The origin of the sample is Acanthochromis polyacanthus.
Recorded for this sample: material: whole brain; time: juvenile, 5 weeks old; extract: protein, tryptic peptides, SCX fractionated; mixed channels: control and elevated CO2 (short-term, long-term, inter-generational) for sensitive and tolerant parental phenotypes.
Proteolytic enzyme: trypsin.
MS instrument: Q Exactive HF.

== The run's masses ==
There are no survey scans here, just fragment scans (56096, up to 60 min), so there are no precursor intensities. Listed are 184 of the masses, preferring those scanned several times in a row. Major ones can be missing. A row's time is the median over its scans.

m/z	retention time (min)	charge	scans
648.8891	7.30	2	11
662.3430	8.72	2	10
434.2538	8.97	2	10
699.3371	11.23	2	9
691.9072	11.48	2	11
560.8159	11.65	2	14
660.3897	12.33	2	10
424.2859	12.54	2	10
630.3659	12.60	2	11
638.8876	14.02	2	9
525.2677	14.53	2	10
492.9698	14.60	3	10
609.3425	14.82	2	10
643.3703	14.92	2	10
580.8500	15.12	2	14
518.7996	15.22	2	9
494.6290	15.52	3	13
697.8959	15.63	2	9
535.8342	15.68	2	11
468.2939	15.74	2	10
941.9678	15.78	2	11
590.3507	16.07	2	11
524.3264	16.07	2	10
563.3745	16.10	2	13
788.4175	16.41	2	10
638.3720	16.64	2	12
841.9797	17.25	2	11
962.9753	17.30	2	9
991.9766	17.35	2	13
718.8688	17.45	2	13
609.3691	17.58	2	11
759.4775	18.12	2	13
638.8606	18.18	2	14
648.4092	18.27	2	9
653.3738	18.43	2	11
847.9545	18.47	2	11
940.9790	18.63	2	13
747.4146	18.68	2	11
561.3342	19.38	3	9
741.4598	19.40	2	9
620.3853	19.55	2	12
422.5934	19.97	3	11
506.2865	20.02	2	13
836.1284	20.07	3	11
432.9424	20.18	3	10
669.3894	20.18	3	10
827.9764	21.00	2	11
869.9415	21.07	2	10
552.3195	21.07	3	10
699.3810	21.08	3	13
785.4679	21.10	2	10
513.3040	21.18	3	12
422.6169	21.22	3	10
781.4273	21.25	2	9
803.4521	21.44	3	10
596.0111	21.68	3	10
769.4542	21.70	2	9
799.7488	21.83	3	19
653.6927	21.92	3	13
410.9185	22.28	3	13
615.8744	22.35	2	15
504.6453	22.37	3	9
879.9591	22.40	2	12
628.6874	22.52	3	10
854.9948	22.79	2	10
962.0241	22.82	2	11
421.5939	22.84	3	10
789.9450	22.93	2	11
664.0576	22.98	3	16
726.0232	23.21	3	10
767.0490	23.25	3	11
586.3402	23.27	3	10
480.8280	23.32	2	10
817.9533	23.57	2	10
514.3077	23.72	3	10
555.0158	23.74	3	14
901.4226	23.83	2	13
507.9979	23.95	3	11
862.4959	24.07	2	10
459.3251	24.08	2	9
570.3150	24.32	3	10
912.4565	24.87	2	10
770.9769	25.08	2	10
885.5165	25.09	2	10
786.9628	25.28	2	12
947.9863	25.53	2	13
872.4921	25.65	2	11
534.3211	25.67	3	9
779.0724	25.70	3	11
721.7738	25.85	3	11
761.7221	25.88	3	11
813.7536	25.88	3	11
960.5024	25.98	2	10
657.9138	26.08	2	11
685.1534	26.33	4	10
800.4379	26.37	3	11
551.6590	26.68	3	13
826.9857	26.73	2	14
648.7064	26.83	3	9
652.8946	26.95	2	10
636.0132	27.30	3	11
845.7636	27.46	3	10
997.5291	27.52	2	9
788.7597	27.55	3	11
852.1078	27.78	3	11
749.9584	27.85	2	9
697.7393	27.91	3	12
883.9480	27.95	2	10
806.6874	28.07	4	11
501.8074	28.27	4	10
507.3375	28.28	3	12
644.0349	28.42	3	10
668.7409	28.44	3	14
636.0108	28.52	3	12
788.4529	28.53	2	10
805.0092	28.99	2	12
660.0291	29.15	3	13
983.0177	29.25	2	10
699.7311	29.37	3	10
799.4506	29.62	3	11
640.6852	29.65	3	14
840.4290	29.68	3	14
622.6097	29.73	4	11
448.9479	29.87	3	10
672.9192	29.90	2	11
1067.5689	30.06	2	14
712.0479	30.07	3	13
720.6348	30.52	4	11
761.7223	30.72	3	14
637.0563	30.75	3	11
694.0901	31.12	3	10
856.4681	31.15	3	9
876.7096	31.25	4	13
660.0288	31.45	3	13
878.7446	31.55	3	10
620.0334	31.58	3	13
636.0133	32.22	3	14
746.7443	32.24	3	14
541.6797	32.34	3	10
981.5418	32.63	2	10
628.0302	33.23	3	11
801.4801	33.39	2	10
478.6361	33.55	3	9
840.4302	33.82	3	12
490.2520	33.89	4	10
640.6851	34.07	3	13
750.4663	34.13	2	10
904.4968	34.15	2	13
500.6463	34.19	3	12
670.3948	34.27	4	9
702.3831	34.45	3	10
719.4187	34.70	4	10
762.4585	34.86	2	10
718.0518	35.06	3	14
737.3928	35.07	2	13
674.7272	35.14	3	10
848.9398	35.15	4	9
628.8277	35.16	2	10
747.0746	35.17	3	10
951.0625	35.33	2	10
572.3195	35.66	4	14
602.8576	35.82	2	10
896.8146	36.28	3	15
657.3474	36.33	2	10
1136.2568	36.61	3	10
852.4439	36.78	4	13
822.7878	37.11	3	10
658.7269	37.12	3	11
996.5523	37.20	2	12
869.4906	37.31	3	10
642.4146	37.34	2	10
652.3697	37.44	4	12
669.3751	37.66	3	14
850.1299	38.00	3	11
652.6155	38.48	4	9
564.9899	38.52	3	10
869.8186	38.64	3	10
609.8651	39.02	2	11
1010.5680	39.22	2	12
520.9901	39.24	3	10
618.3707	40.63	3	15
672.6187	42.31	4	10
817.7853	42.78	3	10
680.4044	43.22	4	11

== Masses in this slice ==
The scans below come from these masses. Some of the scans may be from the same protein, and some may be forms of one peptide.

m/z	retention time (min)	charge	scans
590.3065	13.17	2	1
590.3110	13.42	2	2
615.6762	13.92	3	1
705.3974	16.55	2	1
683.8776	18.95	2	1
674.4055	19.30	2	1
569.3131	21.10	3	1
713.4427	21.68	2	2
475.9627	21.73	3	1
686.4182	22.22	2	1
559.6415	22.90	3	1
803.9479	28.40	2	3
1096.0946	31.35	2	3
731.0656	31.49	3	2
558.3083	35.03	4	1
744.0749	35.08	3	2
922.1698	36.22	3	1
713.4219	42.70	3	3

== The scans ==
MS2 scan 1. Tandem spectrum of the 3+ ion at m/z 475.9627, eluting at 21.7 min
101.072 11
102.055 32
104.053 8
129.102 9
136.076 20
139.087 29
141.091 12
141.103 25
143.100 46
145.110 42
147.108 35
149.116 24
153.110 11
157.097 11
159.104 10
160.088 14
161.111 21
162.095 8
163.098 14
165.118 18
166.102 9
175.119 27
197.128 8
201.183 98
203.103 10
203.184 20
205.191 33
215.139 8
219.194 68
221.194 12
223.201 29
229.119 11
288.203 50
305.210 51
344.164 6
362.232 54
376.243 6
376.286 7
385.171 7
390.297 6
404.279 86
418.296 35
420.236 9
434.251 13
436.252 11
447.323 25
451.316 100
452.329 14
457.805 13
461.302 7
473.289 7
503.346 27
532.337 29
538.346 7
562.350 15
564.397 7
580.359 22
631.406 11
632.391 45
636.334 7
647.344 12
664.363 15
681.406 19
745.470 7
Marked peaks:
  451.316 y(1)
  404.279 b(1)
  305.210 whole tag
  632.391 b(3)
  102.055 E immonium
  503.346 b(2)
  580.359 y(2)
  681.406 y(3)
  562.350 y(2)-H2O
  745.470 b(4)
  376.286 a(1)
ID: (itraq8)-VVELTEK(itraq8)
Confidence in the match: confident
Close rivals: -
Protein: Aminomethyltransferase (A0A3Q1EWC7)

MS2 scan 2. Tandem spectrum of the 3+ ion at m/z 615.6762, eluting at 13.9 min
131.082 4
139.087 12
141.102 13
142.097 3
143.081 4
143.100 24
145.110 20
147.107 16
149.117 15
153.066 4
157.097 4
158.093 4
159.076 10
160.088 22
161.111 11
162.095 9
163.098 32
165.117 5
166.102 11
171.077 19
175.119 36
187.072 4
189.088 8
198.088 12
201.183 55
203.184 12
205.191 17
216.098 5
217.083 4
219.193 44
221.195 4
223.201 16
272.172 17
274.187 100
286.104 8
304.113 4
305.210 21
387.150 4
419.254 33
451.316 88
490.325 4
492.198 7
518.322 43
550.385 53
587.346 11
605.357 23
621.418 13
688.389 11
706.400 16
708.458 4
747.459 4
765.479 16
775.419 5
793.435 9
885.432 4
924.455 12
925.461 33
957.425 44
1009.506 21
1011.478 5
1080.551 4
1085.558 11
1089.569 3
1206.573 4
Marked peaks:
  451.316 y(1)
  550.385 y(2)
  518.322 b(2)
  419.254 b(1)
  605.357 b(3)
  305.210 whole tag
  1009.506 b(7)
  765.479 y(5)
  706.400 b(4)
  621.418 y(3)
  198.088 internal AGS-H2O
  587.346 b(3)-H2O
  688.389 b(4)-H2O
  793.435 b(5)
  286.104 internal STD-H2O
  216.098 internal AGS
  775.419 b(5)-H2O
  708.458 y(4)
  1206.573 b(10)-H2O
  747.459 y(5)-H2O
  490.325 a(2)
  1080.551 b(8)
  304.113 internal STD
ID: (itraq8)-NVSTSTDAGSAVK(itraq8)
Confidence in the match: confident
Close rivals: -
Protein: Hydroxyacyl-coenzyme A dehydrogenase, mitochondrial (A0A3Q1EVG4)

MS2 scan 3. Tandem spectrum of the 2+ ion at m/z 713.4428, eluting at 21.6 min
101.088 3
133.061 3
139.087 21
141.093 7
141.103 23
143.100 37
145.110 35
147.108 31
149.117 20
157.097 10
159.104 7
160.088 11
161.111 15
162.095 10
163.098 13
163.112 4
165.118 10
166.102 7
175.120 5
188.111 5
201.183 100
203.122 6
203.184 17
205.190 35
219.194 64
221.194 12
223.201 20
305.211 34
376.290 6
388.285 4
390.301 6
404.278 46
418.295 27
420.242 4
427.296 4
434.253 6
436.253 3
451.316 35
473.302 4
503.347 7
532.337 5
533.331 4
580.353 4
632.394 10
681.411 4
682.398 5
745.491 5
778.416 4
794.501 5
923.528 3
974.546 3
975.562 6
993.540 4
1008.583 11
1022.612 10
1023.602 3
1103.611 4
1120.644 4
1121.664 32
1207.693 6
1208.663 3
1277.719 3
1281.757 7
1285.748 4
The same neutral mass as scan 1, at another charge and at about the same time. Shared peaks include that scan's b(1), b(2), b(3), y(1), y(2) and y(3).
Marked peaks:
  404.278 b(1)
  451.316 y(1)
  305.211 whole tag
  632.394 b(3)
  1022.612 y(6)
  503.347 b(2)
  376.290 a(1)
  975.562 b(6)
  794.501 y(4)
  745.491 b(4)
  681.411 y(3)
  580.353 y(2)
  923.528 y(5)
ID: (itraq8)-VVELTEK(itraq8)
Confidence in the match: confident
Close rivals: -
Protein: Aminomethyltransferase (A0A3Q1EWC7)

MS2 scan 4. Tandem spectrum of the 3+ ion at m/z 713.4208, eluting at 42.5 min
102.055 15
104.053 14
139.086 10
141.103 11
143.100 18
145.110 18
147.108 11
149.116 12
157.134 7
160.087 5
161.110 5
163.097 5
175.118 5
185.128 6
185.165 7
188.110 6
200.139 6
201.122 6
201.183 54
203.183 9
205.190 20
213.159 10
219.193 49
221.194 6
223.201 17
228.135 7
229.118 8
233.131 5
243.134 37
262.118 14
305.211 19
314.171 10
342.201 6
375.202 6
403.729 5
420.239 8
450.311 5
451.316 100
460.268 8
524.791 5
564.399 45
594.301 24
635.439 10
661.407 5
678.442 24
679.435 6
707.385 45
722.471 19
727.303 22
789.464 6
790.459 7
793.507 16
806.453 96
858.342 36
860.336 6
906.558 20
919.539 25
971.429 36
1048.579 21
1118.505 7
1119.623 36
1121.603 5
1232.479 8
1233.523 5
Marked peaks:
  451.316 y(1)
  806.453 b(5)
  707.385 b(4)
  564.399 y(2)
  243.134 internal LE
  1119.623 b(8)
  919.539 b(6)
  678.442 y(3)
  594.301 b(3)
  1048.579 b(7)
  906.558 y(5)
  305.211 whole tag
  102.055 E immonium
  314.171 internal LEA
  213.159 internal LV
  229.118 internal DL
  228.135 internal NL
  157.134 internal AI-CO
  185.165 internal LV-CO
  790.459 y(4)-NH3
  342.201 internal VLE
  200.139 internal NL-CO
  201.122 internal DL-CO
  185.128 internal AI
ID: (itraq8)-SSDLVLEAIVENLK(itraq8)
Confidence in the match: confident
Close rivals: -
Protein: Hydroxyacyl-coenzyme A dehydrogenase, mitochondrial (A0A3Q1EVG4)

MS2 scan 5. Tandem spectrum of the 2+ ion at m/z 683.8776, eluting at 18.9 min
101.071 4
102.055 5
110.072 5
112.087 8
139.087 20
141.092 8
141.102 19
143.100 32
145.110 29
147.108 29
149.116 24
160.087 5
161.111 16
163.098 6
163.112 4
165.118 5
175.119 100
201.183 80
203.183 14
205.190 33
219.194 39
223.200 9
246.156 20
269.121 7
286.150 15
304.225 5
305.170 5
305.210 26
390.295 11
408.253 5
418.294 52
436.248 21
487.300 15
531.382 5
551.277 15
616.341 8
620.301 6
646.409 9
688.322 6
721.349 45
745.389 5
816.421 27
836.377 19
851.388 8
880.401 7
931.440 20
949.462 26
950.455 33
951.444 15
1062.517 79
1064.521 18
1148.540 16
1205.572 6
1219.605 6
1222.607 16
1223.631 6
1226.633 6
Marked peaks:
  175.119 y(1)
  418.294 b(1)
  721.349 y(7)
  949.462 y(9)
  836.377 y(8)
  286.150 y(2)-H2O
  646.409 b(3)
  112.087 R-NH3 immonium
  620.301 y(6)
  102.055 E immonium
  531.382 b(2)
ID: (itraq8)-LLDTSTGAER
Confidence in the match: probable
Close rivals: -
Protein: UTP--glucose-1-phosphate uridylyltransferase (A0A3Q1G3U2)
Another precursor seems to contribute: (itraq8)-MDAEEALQR (2+, m/z 683.85): y(4) 487.300, y(5) 616.341, y(6) 745.389, y(7) 816.421, b(5) 880.401, b(6) 951.444, b(7) 1064.521

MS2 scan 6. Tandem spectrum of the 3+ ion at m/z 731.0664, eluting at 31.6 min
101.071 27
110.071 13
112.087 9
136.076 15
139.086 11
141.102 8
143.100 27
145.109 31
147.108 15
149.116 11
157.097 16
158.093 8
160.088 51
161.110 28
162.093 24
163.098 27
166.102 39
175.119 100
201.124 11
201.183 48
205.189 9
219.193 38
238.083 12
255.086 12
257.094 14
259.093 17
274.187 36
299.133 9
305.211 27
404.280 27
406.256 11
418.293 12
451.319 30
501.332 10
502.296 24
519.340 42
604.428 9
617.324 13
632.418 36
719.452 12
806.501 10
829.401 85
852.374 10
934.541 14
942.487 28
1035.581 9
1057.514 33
Marked peaks:
  175.119 y(1)
  829.401 y(7)
  519.340 b(2)
  274.187 y(2)
  632.418 b(3)
  1057.514 y(9)
  942.487 y(8)
  101.071 Q immonium
  305.211 whole tag
  502.296 y(4)
  934.541 b(6)
  617.324 y(5)
  719.452 b(4)
  406.256 b(1)
  201.124 internal LS
  501.332 b(2)-H2O
  806.501 b(5)
  1035.581 b(7)
  112.087 R-NH3 immonium
  604.428 a(3)
  158.093 y(1)-NH3
ID: (itraq8)-TILSSQTVDLPDDVEVR
Confidence in the match: confident
Close rivals: -
Protein: Large ribosomal subunit protein uL6 (A0A3Q1FG92)

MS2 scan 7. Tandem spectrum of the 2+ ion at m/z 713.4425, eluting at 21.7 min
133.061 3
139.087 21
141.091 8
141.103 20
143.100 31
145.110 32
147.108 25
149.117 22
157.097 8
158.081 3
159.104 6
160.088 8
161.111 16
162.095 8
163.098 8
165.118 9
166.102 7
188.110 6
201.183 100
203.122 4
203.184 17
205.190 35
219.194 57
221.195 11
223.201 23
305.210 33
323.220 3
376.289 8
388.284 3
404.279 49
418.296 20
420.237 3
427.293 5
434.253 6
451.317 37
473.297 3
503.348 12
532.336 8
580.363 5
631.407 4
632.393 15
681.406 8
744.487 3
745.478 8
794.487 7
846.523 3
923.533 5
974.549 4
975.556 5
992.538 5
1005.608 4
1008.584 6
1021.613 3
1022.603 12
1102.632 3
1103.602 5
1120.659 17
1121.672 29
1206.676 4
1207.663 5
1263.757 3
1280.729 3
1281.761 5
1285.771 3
The same precursor as scan 3 and at about the same time. The peaks in common include scan 3's b(4), b(6), y(1), y(2), y(3), y(4), y(5) and y(6).
Marked peaks:
  404.279 b(1)
  451.317 y(1)
  305.210 whole tag
  632.393 b(3)
  503.348 b(2)
  1022.603 y(6)
  681.406 y(3)
  376.289 a(1)
  745.478 b(4)
  794.487 y(4)
  580.363 y(2)
  975.556 b(6)
  923.533 y(5)
  846.523 b(5)
ID: (itraq8)-VVELTEK(itraq8)
Confidence in the match: confident
Close rivals: -
Protein: Aminomethyltransferase (A0A3Q1EWC7)

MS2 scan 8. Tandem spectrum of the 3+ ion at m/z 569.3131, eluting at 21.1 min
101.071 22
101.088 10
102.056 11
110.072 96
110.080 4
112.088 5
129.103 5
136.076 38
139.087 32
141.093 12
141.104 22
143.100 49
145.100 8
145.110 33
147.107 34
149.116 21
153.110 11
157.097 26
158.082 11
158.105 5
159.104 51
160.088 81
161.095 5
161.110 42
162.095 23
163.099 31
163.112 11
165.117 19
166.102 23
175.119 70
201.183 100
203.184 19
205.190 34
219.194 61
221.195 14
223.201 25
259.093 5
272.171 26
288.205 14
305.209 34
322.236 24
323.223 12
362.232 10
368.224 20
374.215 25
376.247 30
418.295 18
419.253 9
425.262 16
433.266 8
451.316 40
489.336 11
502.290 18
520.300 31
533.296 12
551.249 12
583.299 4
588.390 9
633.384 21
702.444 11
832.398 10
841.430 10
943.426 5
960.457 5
Marked peaks:
  110.072 H immonium
  175.119 y(1)
  136.076 Y immonium
  520.300 b(3)
  101.071 Q immonium
  633.384 b(4)
  502.290 b(3)-H2O
  425.262 y(3)
  288.205 y(2)
  102.056 E immonium
  832.398 y(6)
  362.232 b(1)
  419.253 b(2)
  112.088 R-NH3 immonium
  943.426 y(7)-NH3
  960.457 y(7)
ID: (itraq8)-GGTLIQYEDHLR
Confidence in the match: probable
Close rivals: -
Protein: a variant or close relative of UTP--glucose-1-phosphate uridylyltransferase (A0A3Q1G3U2)

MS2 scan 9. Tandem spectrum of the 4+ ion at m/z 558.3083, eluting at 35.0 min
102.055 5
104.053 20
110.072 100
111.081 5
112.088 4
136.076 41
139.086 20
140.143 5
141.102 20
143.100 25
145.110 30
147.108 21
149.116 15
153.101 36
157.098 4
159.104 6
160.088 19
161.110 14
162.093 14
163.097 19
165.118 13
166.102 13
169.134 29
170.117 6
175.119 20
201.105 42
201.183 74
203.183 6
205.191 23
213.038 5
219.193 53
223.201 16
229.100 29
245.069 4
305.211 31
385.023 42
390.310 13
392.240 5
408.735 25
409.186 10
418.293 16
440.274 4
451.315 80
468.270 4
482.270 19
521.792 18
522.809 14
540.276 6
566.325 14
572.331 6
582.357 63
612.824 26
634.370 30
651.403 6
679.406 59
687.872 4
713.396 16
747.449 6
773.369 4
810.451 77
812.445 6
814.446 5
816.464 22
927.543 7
Marked peaks:
  110.072 H immonium
  451.315 y(1)
  810.451 y(4)
  582.357 y(2)
  679.406 b(4)
  305.211 whole tag
  612.824 b(8)(2+)
  408.735 b(5)(2+)
  816.464 b(5)
  104.053 M immonium
  482.270 b(6)(2+)
  713.396 y(3)
  566.325 b(3)
  409.186 internal FFN
ID: (itraq8)-FGGLHFFNPVPMMK(itraq8)
Confidence in the match: confident
Close rivals: -
Protein: Hydroxyacyl-coenzyme A dehydrogenase, mitochondrial (A0A3Q1EVG4)

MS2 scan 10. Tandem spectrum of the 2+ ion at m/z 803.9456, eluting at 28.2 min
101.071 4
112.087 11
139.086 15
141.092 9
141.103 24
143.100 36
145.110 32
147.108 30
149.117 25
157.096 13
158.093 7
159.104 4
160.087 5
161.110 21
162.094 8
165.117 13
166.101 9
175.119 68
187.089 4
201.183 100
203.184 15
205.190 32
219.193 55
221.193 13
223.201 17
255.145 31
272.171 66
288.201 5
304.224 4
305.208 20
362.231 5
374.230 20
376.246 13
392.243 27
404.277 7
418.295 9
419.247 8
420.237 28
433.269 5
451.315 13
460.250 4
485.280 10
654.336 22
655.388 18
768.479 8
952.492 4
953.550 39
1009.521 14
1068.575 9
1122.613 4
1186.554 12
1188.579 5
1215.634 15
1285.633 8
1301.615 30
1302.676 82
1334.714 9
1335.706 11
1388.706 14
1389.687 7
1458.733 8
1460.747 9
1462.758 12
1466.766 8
Marked peaks:
  175.119 y(1)
  272.171 y(2)
  953.550 y(9)
  255.145 y(2)-NH3
  392.243 b(1)
  654.336 b(3)
  655.388 y(6)
  1215.634 y(11)
  1009.521 b(7)
  1335.706 b(10)
  112.087 R-NH3 immonium
  485.280 y(4)
  1068.575 y(10)
  768.479 y(7)
  158.093 y(1)-NH3
  952.492 b(6)
  1122.613 b(8)
ID: (itraq8)-SFDNALGINVPR
Confidence in the match: confident
Close rivals: -
Protein: UTP--glucose-1-phosphate uridylyltransferase (A0A3Q1G3U2)

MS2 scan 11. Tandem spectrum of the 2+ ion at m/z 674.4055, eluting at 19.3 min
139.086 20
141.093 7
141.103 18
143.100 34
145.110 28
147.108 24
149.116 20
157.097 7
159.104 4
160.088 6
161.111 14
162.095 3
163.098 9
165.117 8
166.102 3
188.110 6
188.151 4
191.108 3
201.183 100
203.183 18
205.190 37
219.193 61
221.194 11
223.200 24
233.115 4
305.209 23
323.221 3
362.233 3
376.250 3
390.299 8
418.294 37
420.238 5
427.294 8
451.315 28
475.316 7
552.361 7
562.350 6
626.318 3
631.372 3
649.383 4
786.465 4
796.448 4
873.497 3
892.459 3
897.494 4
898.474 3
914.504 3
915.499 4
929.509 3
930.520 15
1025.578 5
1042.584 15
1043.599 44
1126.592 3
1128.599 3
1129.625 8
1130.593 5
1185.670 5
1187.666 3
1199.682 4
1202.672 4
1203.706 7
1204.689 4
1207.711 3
Marked peaks:
  418.294 b(1)
  451.315 y(1)
  305.209 whole tag
  930.520 y(6)
  390.299 a(1)
  475.316 b(2)
  552.361 y(2)
  562.350 b(3)
  649.383 b(4)
  786.465 y(4)
  897.494 b(6)
  796.448 b(5)
  873.497 y(5)
  631.372 b(4)-H2O
ID: (itraq8)-LGSSFTK(itraq8)
Confidence in the match: confident
Close rivals: -
Protein: UTP--glucose-1-phosphate uridylyltransferase (A0A3Q1G3U2)

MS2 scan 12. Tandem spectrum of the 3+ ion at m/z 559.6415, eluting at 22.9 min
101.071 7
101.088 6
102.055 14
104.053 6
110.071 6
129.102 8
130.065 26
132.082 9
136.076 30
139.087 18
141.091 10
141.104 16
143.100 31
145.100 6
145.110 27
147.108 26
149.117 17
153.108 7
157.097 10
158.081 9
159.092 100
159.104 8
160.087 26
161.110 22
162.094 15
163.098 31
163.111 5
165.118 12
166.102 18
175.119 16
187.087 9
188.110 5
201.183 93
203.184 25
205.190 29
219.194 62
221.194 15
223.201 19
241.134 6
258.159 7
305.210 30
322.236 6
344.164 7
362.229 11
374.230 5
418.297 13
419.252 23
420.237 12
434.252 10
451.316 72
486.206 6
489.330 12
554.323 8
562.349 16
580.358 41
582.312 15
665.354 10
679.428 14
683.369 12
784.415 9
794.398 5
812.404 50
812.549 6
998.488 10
Marked peaks:
  159.092 W immonium
  451.316 y(1)
  812.404 b(5)
  580.358 y(2)
  136.076 Y immonium
  305.210 whole tag
  419.252 b(2)
  562.349 y(2)-H2O
  582.312 b(3)
  102.055 E immonium
  679.428 y(3)
  683.369 b(4)
  362.229 b(1)
  998.488 b(6)
  665.354 b(4)-H2O
  784.415 a(5)
  554.323 a(3)
  794.398 b(5)-H2O
ID: (itraq8)-GGYTEWVEK(itraq8)
Confidence in the match: confident
Close rivals: -
Protein: Thiosulfate sulfurtransferase/rhodanese-like domain-containing protein 1 (A0A3Q1EA19)

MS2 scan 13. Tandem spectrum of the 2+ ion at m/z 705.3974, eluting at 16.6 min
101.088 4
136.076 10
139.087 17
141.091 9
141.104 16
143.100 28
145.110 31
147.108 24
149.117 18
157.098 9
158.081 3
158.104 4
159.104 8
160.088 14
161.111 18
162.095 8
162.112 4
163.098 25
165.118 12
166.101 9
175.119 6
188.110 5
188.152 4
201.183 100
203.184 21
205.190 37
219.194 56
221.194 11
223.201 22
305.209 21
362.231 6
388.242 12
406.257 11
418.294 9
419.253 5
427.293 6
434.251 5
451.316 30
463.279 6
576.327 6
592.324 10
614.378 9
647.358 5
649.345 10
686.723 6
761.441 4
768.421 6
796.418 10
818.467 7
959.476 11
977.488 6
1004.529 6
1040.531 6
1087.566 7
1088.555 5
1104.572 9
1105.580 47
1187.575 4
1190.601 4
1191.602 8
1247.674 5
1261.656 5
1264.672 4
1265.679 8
Marked peaks:
  451.316 y(1)
  305.209 whole tag
  406.257 b(1)
  959.476 b(6)
  649.345 b(4)
  136.076 Y immonium
  796.418 b(5)
  592.324 b(3)
  614.378 y(2)
  818.467 y(4)
  1004.529 y(6)
  768.421 a(5)
  463.279 b(2)
  761.441 y(3)
ID: (itraq8)-TGEGFYK(itraq8)
Confidence in the match: probable
Close rivals: -
Protein: Hydroxyacyl-coenzyme A dehydrogenase, mitochondrial (A0A3Q1EVG4)

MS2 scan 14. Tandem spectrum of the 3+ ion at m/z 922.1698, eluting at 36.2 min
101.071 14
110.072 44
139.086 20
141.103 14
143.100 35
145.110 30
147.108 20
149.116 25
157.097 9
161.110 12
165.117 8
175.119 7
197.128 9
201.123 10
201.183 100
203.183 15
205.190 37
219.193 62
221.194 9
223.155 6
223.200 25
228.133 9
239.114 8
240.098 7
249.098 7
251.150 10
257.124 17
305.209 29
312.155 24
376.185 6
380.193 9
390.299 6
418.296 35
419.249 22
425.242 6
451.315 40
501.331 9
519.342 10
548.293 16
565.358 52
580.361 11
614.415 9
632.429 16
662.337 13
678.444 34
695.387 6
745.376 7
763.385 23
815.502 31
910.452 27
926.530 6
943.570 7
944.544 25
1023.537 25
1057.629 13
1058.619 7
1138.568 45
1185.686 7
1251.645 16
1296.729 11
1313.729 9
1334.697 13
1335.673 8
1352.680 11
Marked peaks:
  565.358 y(2)
  1138.568 b(7)
  110.072 H immonium
  451.315 y(1)
  678.444 y(3)
  815.502 y(4)
  305.209 whole tag
  910.452 b(5)
  944.544 y(5)
  1023.537 b(6)
  763.385 b(4)
  419.249 b(1)
  257.124 internal QQ
  548.293 b(2)
  1251.645 b(8)
  101.071 Q immonium
  1334.697 b(9)-H2O
  1057.629 y(6)
  662.337 b(3)
  1296.729 y(8)-NH3
  1352.680 b(9)
  201.123 internal TV
  251.150 internal HL
  228.133 internal VQ
  380.193 internal IEH
  1313.729 y(8)
  1335.673 b(9)-NH3
  1185.686 y(7)
  745.376 b(4)-H2O
  926.530 y(5)-H2O
  223.155 internal HL-CO
  376.185 internal FLD
ID: (itraq8)-NENTFLDLTVQQIEHLNK(itraq8)
Confidence in the match: confident
Close rivals: -
Protein: UTP--glucose-1-phosphate uridylyltransferase (A0A3Q1G3U2)

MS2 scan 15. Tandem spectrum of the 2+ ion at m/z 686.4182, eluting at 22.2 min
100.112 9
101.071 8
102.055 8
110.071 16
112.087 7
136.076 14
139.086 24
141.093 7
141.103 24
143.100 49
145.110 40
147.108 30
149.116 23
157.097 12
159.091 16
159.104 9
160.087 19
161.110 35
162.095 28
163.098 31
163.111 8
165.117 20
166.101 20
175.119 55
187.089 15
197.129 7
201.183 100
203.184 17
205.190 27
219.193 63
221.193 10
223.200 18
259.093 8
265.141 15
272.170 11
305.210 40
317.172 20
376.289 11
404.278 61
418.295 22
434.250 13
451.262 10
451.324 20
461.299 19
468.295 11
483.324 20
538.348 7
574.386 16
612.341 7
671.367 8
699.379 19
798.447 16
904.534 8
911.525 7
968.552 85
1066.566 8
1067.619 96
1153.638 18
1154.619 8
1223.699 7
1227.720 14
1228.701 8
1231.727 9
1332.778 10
Marked peaks:
  968.552 y(10)
  404.278 b(1)
  175.119 y(1)
  305.210 whole tag
  699.379 y(7)
  461.299 b(2)
  798.447 y(8)
  574.386 b(3)
  468.295 y(4)
  376.289 a(1)
  451.262 y(4)-NH3
  904.534 b(7)
  112.087 R-NH3 immonium
  911.525 y(9)
  612.341 y(6)
ID: (itraq8)-VGLVSSGPPVR
Confidence in the match: confident
Close rivals: -
Protein: Aminomethyltransferase (A0A3Q1EWC7)

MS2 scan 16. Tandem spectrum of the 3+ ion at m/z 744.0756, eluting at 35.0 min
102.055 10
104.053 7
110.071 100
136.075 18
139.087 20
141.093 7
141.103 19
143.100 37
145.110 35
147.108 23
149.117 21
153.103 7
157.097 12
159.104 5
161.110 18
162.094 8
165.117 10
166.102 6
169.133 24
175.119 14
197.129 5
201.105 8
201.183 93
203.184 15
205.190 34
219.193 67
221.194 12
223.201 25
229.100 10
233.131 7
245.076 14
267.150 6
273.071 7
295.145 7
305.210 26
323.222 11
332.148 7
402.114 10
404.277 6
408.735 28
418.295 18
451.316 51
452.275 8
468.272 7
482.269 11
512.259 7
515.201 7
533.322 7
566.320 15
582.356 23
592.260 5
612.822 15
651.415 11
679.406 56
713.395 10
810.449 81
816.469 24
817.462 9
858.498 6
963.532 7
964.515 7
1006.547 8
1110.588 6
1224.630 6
The same neutral mass as scan 9, at another charge and at about the same time. Recurring here: scan 9's b(5), b(5)(2+), b(6)(2+), b(8)(2+), y(1), y(2), y(3) and y(4).
Marked peaks:
  110.071 H immonium
  810.449 y(4)
  679.406 b(4)
  451.316 y(1)
  408.735 b(5)(2+)
  305.210 whole tag
  816.469 b(5)
  582.356 y(2)
  566.320 b(3)
  612.822 b(8)(2+)
  482.269 b(6)(2+)
  713.395 y(3)
  452.275 b(1)
  963.532 b(6)
  104.053 M immonium
  1110.588 b(7)
  1224.630 b(8)
ID: (itraq8)-FGGLHFFNPVPMMK(itraq8)
Confidence in the match: confident
Close rivals: -
Protein: Hydroxyacyl-coenzyme A dehydrogenase, mitochondrial (A0A3Q1EVG4)

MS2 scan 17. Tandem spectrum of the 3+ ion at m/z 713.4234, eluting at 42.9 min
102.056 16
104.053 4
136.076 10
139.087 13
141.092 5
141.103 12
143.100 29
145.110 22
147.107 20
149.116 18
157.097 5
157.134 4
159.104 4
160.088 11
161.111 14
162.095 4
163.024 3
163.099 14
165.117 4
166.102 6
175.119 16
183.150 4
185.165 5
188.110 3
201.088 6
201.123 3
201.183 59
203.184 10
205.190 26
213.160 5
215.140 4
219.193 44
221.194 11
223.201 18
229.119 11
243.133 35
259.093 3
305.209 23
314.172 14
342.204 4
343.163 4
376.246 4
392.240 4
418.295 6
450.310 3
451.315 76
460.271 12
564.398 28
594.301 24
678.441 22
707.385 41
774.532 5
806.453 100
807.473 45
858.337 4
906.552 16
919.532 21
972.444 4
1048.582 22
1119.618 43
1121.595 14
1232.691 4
Same precursor as scan 4 and at about the same time. The peaks in common include scan 4's b(5), b(6), b(7), b(8), y(1), y(2), y(3) and y(5).
Marked peaks:
  806.453 b(5)
  451.315 y(1)
  807.473 y(4)
  1119.618 b(8)
  707.385 b(4)
  243.133 internal LE
  564.398 y(2)
  594.301 b(3)
  305.209 whole tag
  1048.582 b(7)
  678.441 y(3)
  919.532 b(6)
  906.552 y(5)
  102.056 E immonium
  229.119 internal DL
  201.088 internal EA
  185.165 internal LV-CO
  213.160 internal LV
  215.140 internal LE-CO
  1232.691 b(9)
  392.240 b(1)
  201.123 internal DL-CO
ID: (itraq8)-SSDLVLEAIVENLK(itraq8)
Confidence in the match: confident
Close rivals: -
Protein: Hydroxyacyl-coenzyme A dehydrogenase, mitochondrial (A0A3Q1EVG4)

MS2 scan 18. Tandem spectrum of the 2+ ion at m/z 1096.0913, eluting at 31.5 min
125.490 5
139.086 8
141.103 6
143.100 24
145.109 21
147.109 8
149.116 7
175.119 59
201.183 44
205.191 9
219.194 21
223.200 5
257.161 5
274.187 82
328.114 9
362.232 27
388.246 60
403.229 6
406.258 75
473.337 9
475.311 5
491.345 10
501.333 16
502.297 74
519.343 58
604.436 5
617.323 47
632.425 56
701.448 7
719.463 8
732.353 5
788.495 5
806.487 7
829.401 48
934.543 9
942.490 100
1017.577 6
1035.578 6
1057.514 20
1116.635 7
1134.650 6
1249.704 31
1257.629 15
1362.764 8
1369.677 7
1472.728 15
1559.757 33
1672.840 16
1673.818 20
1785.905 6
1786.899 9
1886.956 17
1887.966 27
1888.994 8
Same neutral mass as scan 6, at another charge and at about the same time. Recurring here: scan 6's b(6), y(1), y(2), y(4), y(5), y(7), y(8) and y(9).
Marked peaks:
  942.490 y(8)
  274.187 y(2)
  406.258 b(1)
  502.297 y(4)
  175.119 y(1)
  519.343 b(2)
  632.425 b(3)
  829.401 y(7)
  617.323 y(5)
  1559.757 y(14)
  1249.704 b(9)
  1057.514 y(9)
  1672.840 y(15)
  501.333 b(2)-H2O
  1472.728 y(13)
  1257.629 y(11)
  491.345 a(2)
  328.114 internal PDD
  1786.899 y(16) isotope
  934.543 b(6)
  719.463 b(4)
  1362.764 b(10)
  701.448 b(4)-H2O
  806.487 b(5)
  1116.635 b(8)-H2O
  1017.577 b(7)-H2O
  1134.650 b(8)
  403.229 y(3)
  1785.905 y(16)
  788.495 b(5)-H2O
  257.161 y(2)-NH3
  732.353 y(6)
  604.436 a(3)
ID: (itraq8)-TILSSQTVDLPDDVEVR
Confidence in the match: confident
Close rivals: -
Protein: Large ribosomal subunit protein uL6 (A0A3Q1FG92)

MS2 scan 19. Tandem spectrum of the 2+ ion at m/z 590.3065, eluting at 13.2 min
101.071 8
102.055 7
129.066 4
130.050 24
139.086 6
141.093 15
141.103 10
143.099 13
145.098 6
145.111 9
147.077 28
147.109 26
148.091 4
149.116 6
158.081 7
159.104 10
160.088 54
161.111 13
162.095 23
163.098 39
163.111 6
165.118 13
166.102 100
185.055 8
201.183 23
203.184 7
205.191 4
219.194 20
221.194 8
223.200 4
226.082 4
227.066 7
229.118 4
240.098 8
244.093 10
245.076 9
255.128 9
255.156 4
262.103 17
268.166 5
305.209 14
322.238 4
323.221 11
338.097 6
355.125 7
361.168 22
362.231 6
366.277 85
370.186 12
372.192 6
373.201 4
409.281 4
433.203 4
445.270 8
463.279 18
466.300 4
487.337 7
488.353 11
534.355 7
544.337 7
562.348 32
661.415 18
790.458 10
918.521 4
Marked peaks:
  562.348 b(3)
  147.077 y(1)
  130.050 y(1)-NH3
  661.415 b(4)
  463.279 b(2)
  262.103 y(2)
  305.209 whole tag
  244.093 y(2)-H2O
  790.458 b(5)
  245.076 y(2)-NH3
  445.270 b(2)-H2O
  101.071 Q immonium
  544.337 b(3)-H2O
  102.055 E immonium
  534.355 a(3)
  362.231 b(1)
  129.066 y(1)-H2O
  918.521 b(6)
ID: (itraq8)-GTVVEQDQ
Confidence in the match: probable
Close rivals: -
Protein: Large ribosomal subunit protein uL6 (A0A3Q1FG92)

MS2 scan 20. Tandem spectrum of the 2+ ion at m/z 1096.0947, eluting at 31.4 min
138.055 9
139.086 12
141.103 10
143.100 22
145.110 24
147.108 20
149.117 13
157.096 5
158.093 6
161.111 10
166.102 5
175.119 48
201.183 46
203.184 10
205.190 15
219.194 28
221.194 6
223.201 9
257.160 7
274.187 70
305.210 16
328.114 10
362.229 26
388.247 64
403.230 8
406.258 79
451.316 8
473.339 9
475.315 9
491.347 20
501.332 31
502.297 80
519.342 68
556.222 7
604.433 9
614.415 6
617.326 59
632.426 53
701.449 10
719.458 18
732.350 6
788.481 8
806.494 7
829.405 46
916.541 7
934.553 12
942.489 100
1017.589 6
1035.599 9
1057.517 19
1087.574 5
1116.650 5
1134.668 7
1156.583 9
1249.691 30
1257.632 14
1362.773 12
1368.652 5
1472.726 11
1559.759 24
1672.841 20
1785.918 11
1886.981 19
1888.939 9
Same neutral mass as scan 6, at another charge and at about the same time. Recurring here: scan 6's b(7), y(1), y(2), y(4), y(5), y(7), y(8) and y(9).
Marked peaks:
  942.489 y(8)
  502.297 y(4)
  406.258 b(1)
  274.187 y(2)
  519.342 b(2)
  617.326 y(5)
  632.426 b(3)
  175.119 y(1)
  829.405 y(7)
  501.332 b(2)-H2O
  1249.691 b(9)
  1559.759 y(14)
  1672.841 y(15)
  491.347 a(2)
  1057.517 y(9)
  719.458 b(4)
  305.210 whole tag
  1257.632 y(11)
  934.553 b(6)
  1362.773 b(10)
  1472.726 y(13)
  1785.918 y(16)
  328.114 internal PDD
  701.449 b(4)-H2O
  1156.583 y(10)
  604.433 a(3)
  1035.599 b(7)
  403.230 y(3)
  788.481 b(5)-H2O
  556.222 internal PDDVE
  257.160 y(2)-NH3
  806.494 b(5)
  1134.668 b(8)
  916.541 b(6)-H2O
  1017.589 b(7)-H2O
  158.093 y(1)-NH3
  732.350 y(6)
  614.415 b(3)-H2O
  1087.574 precursor-NH3(2+)
  1116.650 b(8)-H2O
  1368.652 y(12)-NH3
ID: (itraq8)-TILSSQTVDLPDDVEVR
Confidence in the match: confident
Close rivals: -
Protein: Large ribosomal subunit protein uL6 (A0A3Q1FG92)

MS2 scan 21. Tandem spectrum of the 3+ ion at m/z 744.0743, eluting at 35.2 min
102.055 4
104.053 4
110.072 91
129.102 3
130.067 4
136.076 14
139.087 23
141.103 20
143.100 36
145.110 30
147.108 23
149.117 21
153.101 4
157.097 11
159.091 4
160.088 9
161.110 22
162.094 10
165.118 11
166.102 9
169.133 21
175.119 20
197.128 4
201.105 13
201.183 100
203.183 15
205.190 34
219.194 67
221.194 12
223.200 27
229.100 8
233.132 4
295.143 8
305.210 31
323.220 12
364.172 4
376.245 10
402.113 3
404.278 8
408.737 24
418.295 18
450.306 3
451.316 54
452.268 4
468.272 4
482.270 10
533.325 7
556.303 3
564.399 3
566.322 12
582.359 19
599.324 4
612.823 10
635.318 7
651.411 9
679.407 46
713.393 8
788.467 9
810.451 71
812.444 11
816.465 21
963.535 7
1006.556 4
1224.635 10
The same neutral mass as scan 9, at another charge and at about the same time. Shared peaks include that scan's b(5), b(5)(2+), b(6)(2+), b(8)(2+), y(1), y(2), y(3) and y(4).
Marked peaks:
  110.072 H immonium
  810.451 y(4)
  451.316 y(1)
  679.407 b(4)
  305.210 whole tag
  408.737 b(5)(2+)
  816.465 b(5)
  582.359 y(2)
  566.322 b(3)
  612.823 b(8)(2+)
  1224.635 b(8)
  482.270 b(6)(2+)
  651.411 a(4)
  788.467 a(5)
  713.393 y(3)
  963.535 b(6)
  104.053 M immonium
ID: (itraq8)-FGGLHFFNPVPMMK(itraq8)
Confidence in the match: confident
Close rivals: -
Protein: Hydroxyacyl-coenzyme A dehydrogenase, mitochondrial (A0A3Q1EVG4)

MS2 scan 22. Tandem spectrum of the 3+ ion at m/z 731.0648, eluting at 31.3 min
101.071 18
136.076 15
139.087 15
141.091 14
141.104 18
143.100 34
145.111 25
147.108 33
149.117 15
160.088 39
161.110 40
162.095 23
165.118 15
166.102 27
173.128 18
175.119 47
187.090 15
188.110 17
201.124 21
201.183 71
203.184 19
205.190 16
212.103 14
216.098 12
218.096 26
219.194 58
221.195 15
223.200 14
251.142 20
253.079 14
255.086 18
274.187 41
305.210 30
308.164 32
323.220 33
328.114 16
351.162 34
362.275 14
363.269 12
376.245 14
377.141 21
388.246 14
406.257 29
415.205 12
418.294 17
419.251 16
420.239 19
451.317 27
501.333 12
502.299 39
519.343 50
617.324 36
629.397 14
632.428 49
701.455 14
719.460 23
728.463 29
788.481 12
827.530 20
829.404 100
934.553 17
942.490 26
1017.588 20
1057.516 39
Same neutral mass as scan 20, in a different charge state and at about the same time. Shared peaks include scan 20's b(6), y(1), y(2), y(4), y(5), y(7), y(8) and y(9).
Marked peaks:
  829.404 y(7)
  519.343 b(2)
  632.428 b(3)
  175.119 y(1)
  274.187 y(2)
  1057.516 y(9)
  502.299 y(4)
  617.324 y(5)
  305.210 whole tag
  406.257 b(1)
  942.490 y(8)
  719.460 b(4)
  1017.588 b(7)-H2O
  101.071 Q immonium
  934.553 b(6)
  328.114 internal PDD
  701.455 b(4)-H2O
  415.205 y(7)(2+)
  788.481 b(5)-H2O
  501.333 b(2)-H2O
ID: (itraq8)-TILSSQTVDLPDDVEVR
Confidence in the match: confident
Close rivals: -
Protein: Large ribosomal subunit protein uL6 (A0A3Q1FG92)

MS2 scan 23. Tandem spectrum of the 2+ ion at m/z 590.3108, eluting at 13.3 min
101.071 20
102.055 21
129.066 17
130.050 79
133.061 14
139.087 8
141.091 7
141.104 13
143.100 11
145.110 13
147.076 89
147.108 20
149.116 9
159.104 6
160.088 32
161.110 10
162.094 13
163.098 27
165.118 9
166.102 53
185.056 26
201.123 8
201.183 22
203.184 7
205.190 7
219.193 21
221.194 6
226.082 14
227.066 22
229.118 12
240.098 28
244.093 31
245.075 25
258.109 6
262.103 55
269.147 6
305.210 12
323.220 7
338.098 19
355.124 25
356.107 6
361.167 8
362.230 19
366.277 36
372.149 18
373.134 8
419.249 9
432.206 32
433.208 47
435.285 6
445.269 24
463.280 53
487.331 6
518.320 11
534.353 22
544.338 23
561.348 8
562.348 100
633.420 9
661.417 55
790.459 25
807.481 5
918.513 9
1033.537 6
The same precursor as scan 19 and at about the same time. The peaks in common include scan 19's b(1), b(2), b(3), b(4), b(5), b(6), y(1) and y(2).
Marked peaks:
  562.348 b(3)
  147.076 y(1)
  130.050 y(1)-NH3
  262.103 y(2)
  661.417 b(4)
  463.280 b(2)
  244.093 y(2)-H2O
  240.098 internal EQ-H2O
  790.459 b(5)
  245.075 y(2)-NH3
  445.269 b(2)-H2O
  544.338 b(3)-H2O
  534.353 a(3)
  102.055 E immonium
  101.071 Q immonium
  362.230 b(1)
  372.149 y(3)-H2O
  129.066 y(1)-H2O
  229.118 internal VE
  305.210 whole tag
  633.420 a(4)
  918.513 b(6)
  201.123 internal TV
  373.134 y(3)-NH3
  435.285 a(2)
  258.109 internal EQ
  1033.537 b(7)
ID: (itraq8)-GTVVEQDQ
Confidence in the match: confident
Close rivals: -
Protein: Large ribosomal subunit protein uL6 (A0A3Q1FG92)

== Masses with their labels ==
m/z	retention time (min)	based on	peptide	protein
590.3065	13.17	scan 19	(itraq8)-GTVVEQDQ	Large ribosomal subunit protein uL6 (A0A3Q1FG92)
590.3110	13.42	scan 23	(itraq8)-GTVVEQDQ	Large ribosomal subunit protein uL6 (A0A3Q1FG92)
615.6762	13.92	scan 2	(itraq8)-NVSTSTDAGSAVK(itraq8)	Hydroxyacyl-coenzyme A dehydrogenase, mitochondrial (A0A3Q1EVG4)
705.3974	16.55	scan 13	(itraq8)-TGEGFYK(itraq8)	Hydroxyacyl-coenzyme A dehydrogenase, mitochondrial (A0A3Q1EVG4)
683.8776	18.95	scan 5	(itraq8)-LLDTSTGAER	UTP--glucose-1-phosphate uridylyltransferase (A0A3Q1G3U2)
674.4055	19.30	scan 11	(itraq8)-LGSSFTK(itraq8)	UTP--glucose-1-phosphate uridylyltransferase (A0A3Q1G3U2)
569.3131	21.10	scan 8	(itraq8)-GGTLIQYEDHLR	a variant or close relative of UTP--glucose-1-phosphate uridylyltransferase (A0A3Q1G3U2)
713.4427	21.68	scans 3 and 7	(itraq8)-VVELTEK(itraq8)	Aminomethyltransferase (A0A3Q1EWC7)
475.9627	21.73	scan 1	(itraq8)-VVELTEK(itraq8)	Aminomethyltransferase (A0A3Q1EWC7)
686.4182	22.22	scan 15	(itraq8)-VGLVSSGPPVR	Aminomethyltransferase (A0A3Q1EWC7)
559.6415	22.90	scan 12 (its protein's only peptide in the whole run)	(itraq8)-GGYTEWVEK(itraq8)	Thiosulfate sulfurtransferase/rhodanese-like domain-containing protein 1 (A0A3Q1EA19) (rests on one peptide)
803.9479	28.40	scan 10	(itraq8)-SFDNALGINVPR	UTP--glucose-1-phosphate uridylyltransferase (A0A3Q1G3U2)
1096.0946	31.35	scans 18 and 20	(itraq8)-TILSSQTVDLPDDVEVR	Large ribosomal subunit protein uL6 (A0A3Q1FG92)
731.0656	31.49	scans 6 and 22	(itraq8)-TILSSQTVDLPDDVEVR	Large ribosomal subunit protein uL6 (A0A3Q1FG92)
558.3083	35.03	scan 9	(itraq8)-FGGLHFFNPVPMMK(itraq8)	Hydroxyacyl-coenzyme A dehydrogenase, mitochondrial (A0A3Q1EVG4)
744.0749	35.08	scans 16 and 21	(itraq8)-FGGLHFFNPVPMMK(itraq8)	Hydroxyacyl-coenzyme A dehydrogenase, mitochondrial (A0A3Q1EVG4)
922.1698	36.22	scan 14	(itraq8)-NENTFLDLTVQQIEHLNK(itraq8)	UTP--glucose-1-phosphate uridylyltransferase (A0A3Q1G3U2)
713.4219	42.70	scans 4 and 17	(itraq8)-SSDLVLEAIVENLK(itraq8)	Hydroxyacyl-coenzyme A dehydrogenase, mitochondrial (A0A3Q1EVG4)

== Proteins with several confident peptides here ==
- Scans 1, 3, 7 and 15: 2 peptides of Aminomethyltransferase (A0A3Q1EWC7). These scans cover residues 286-292 and 367-377 of its 448 residues.
- Scans 2, 4, 9, 13, 16, 17 and 21: 4 peptides of Hydroxyacyl-coenzyme A dehydrogenase, mitochondrial (A0A3Q1EVG4). These scans cover residues 94-120, 161-174 and 301-307 of its 309 residues.
- Scans 5, 8, 10, 11 and 14: 5 peptides of UTP--glucose-1-phosphate uridylyltransferase (A0A3Q1G3U2) or of its close relatives.
- Scans 6, 18, 19, 20, 22 and 23: 2 peptides of Large ribosomal subunit protein uL6 (A0A3Q1FG92). These scans cover residues 6-22 and 188-195 of its 195 residues.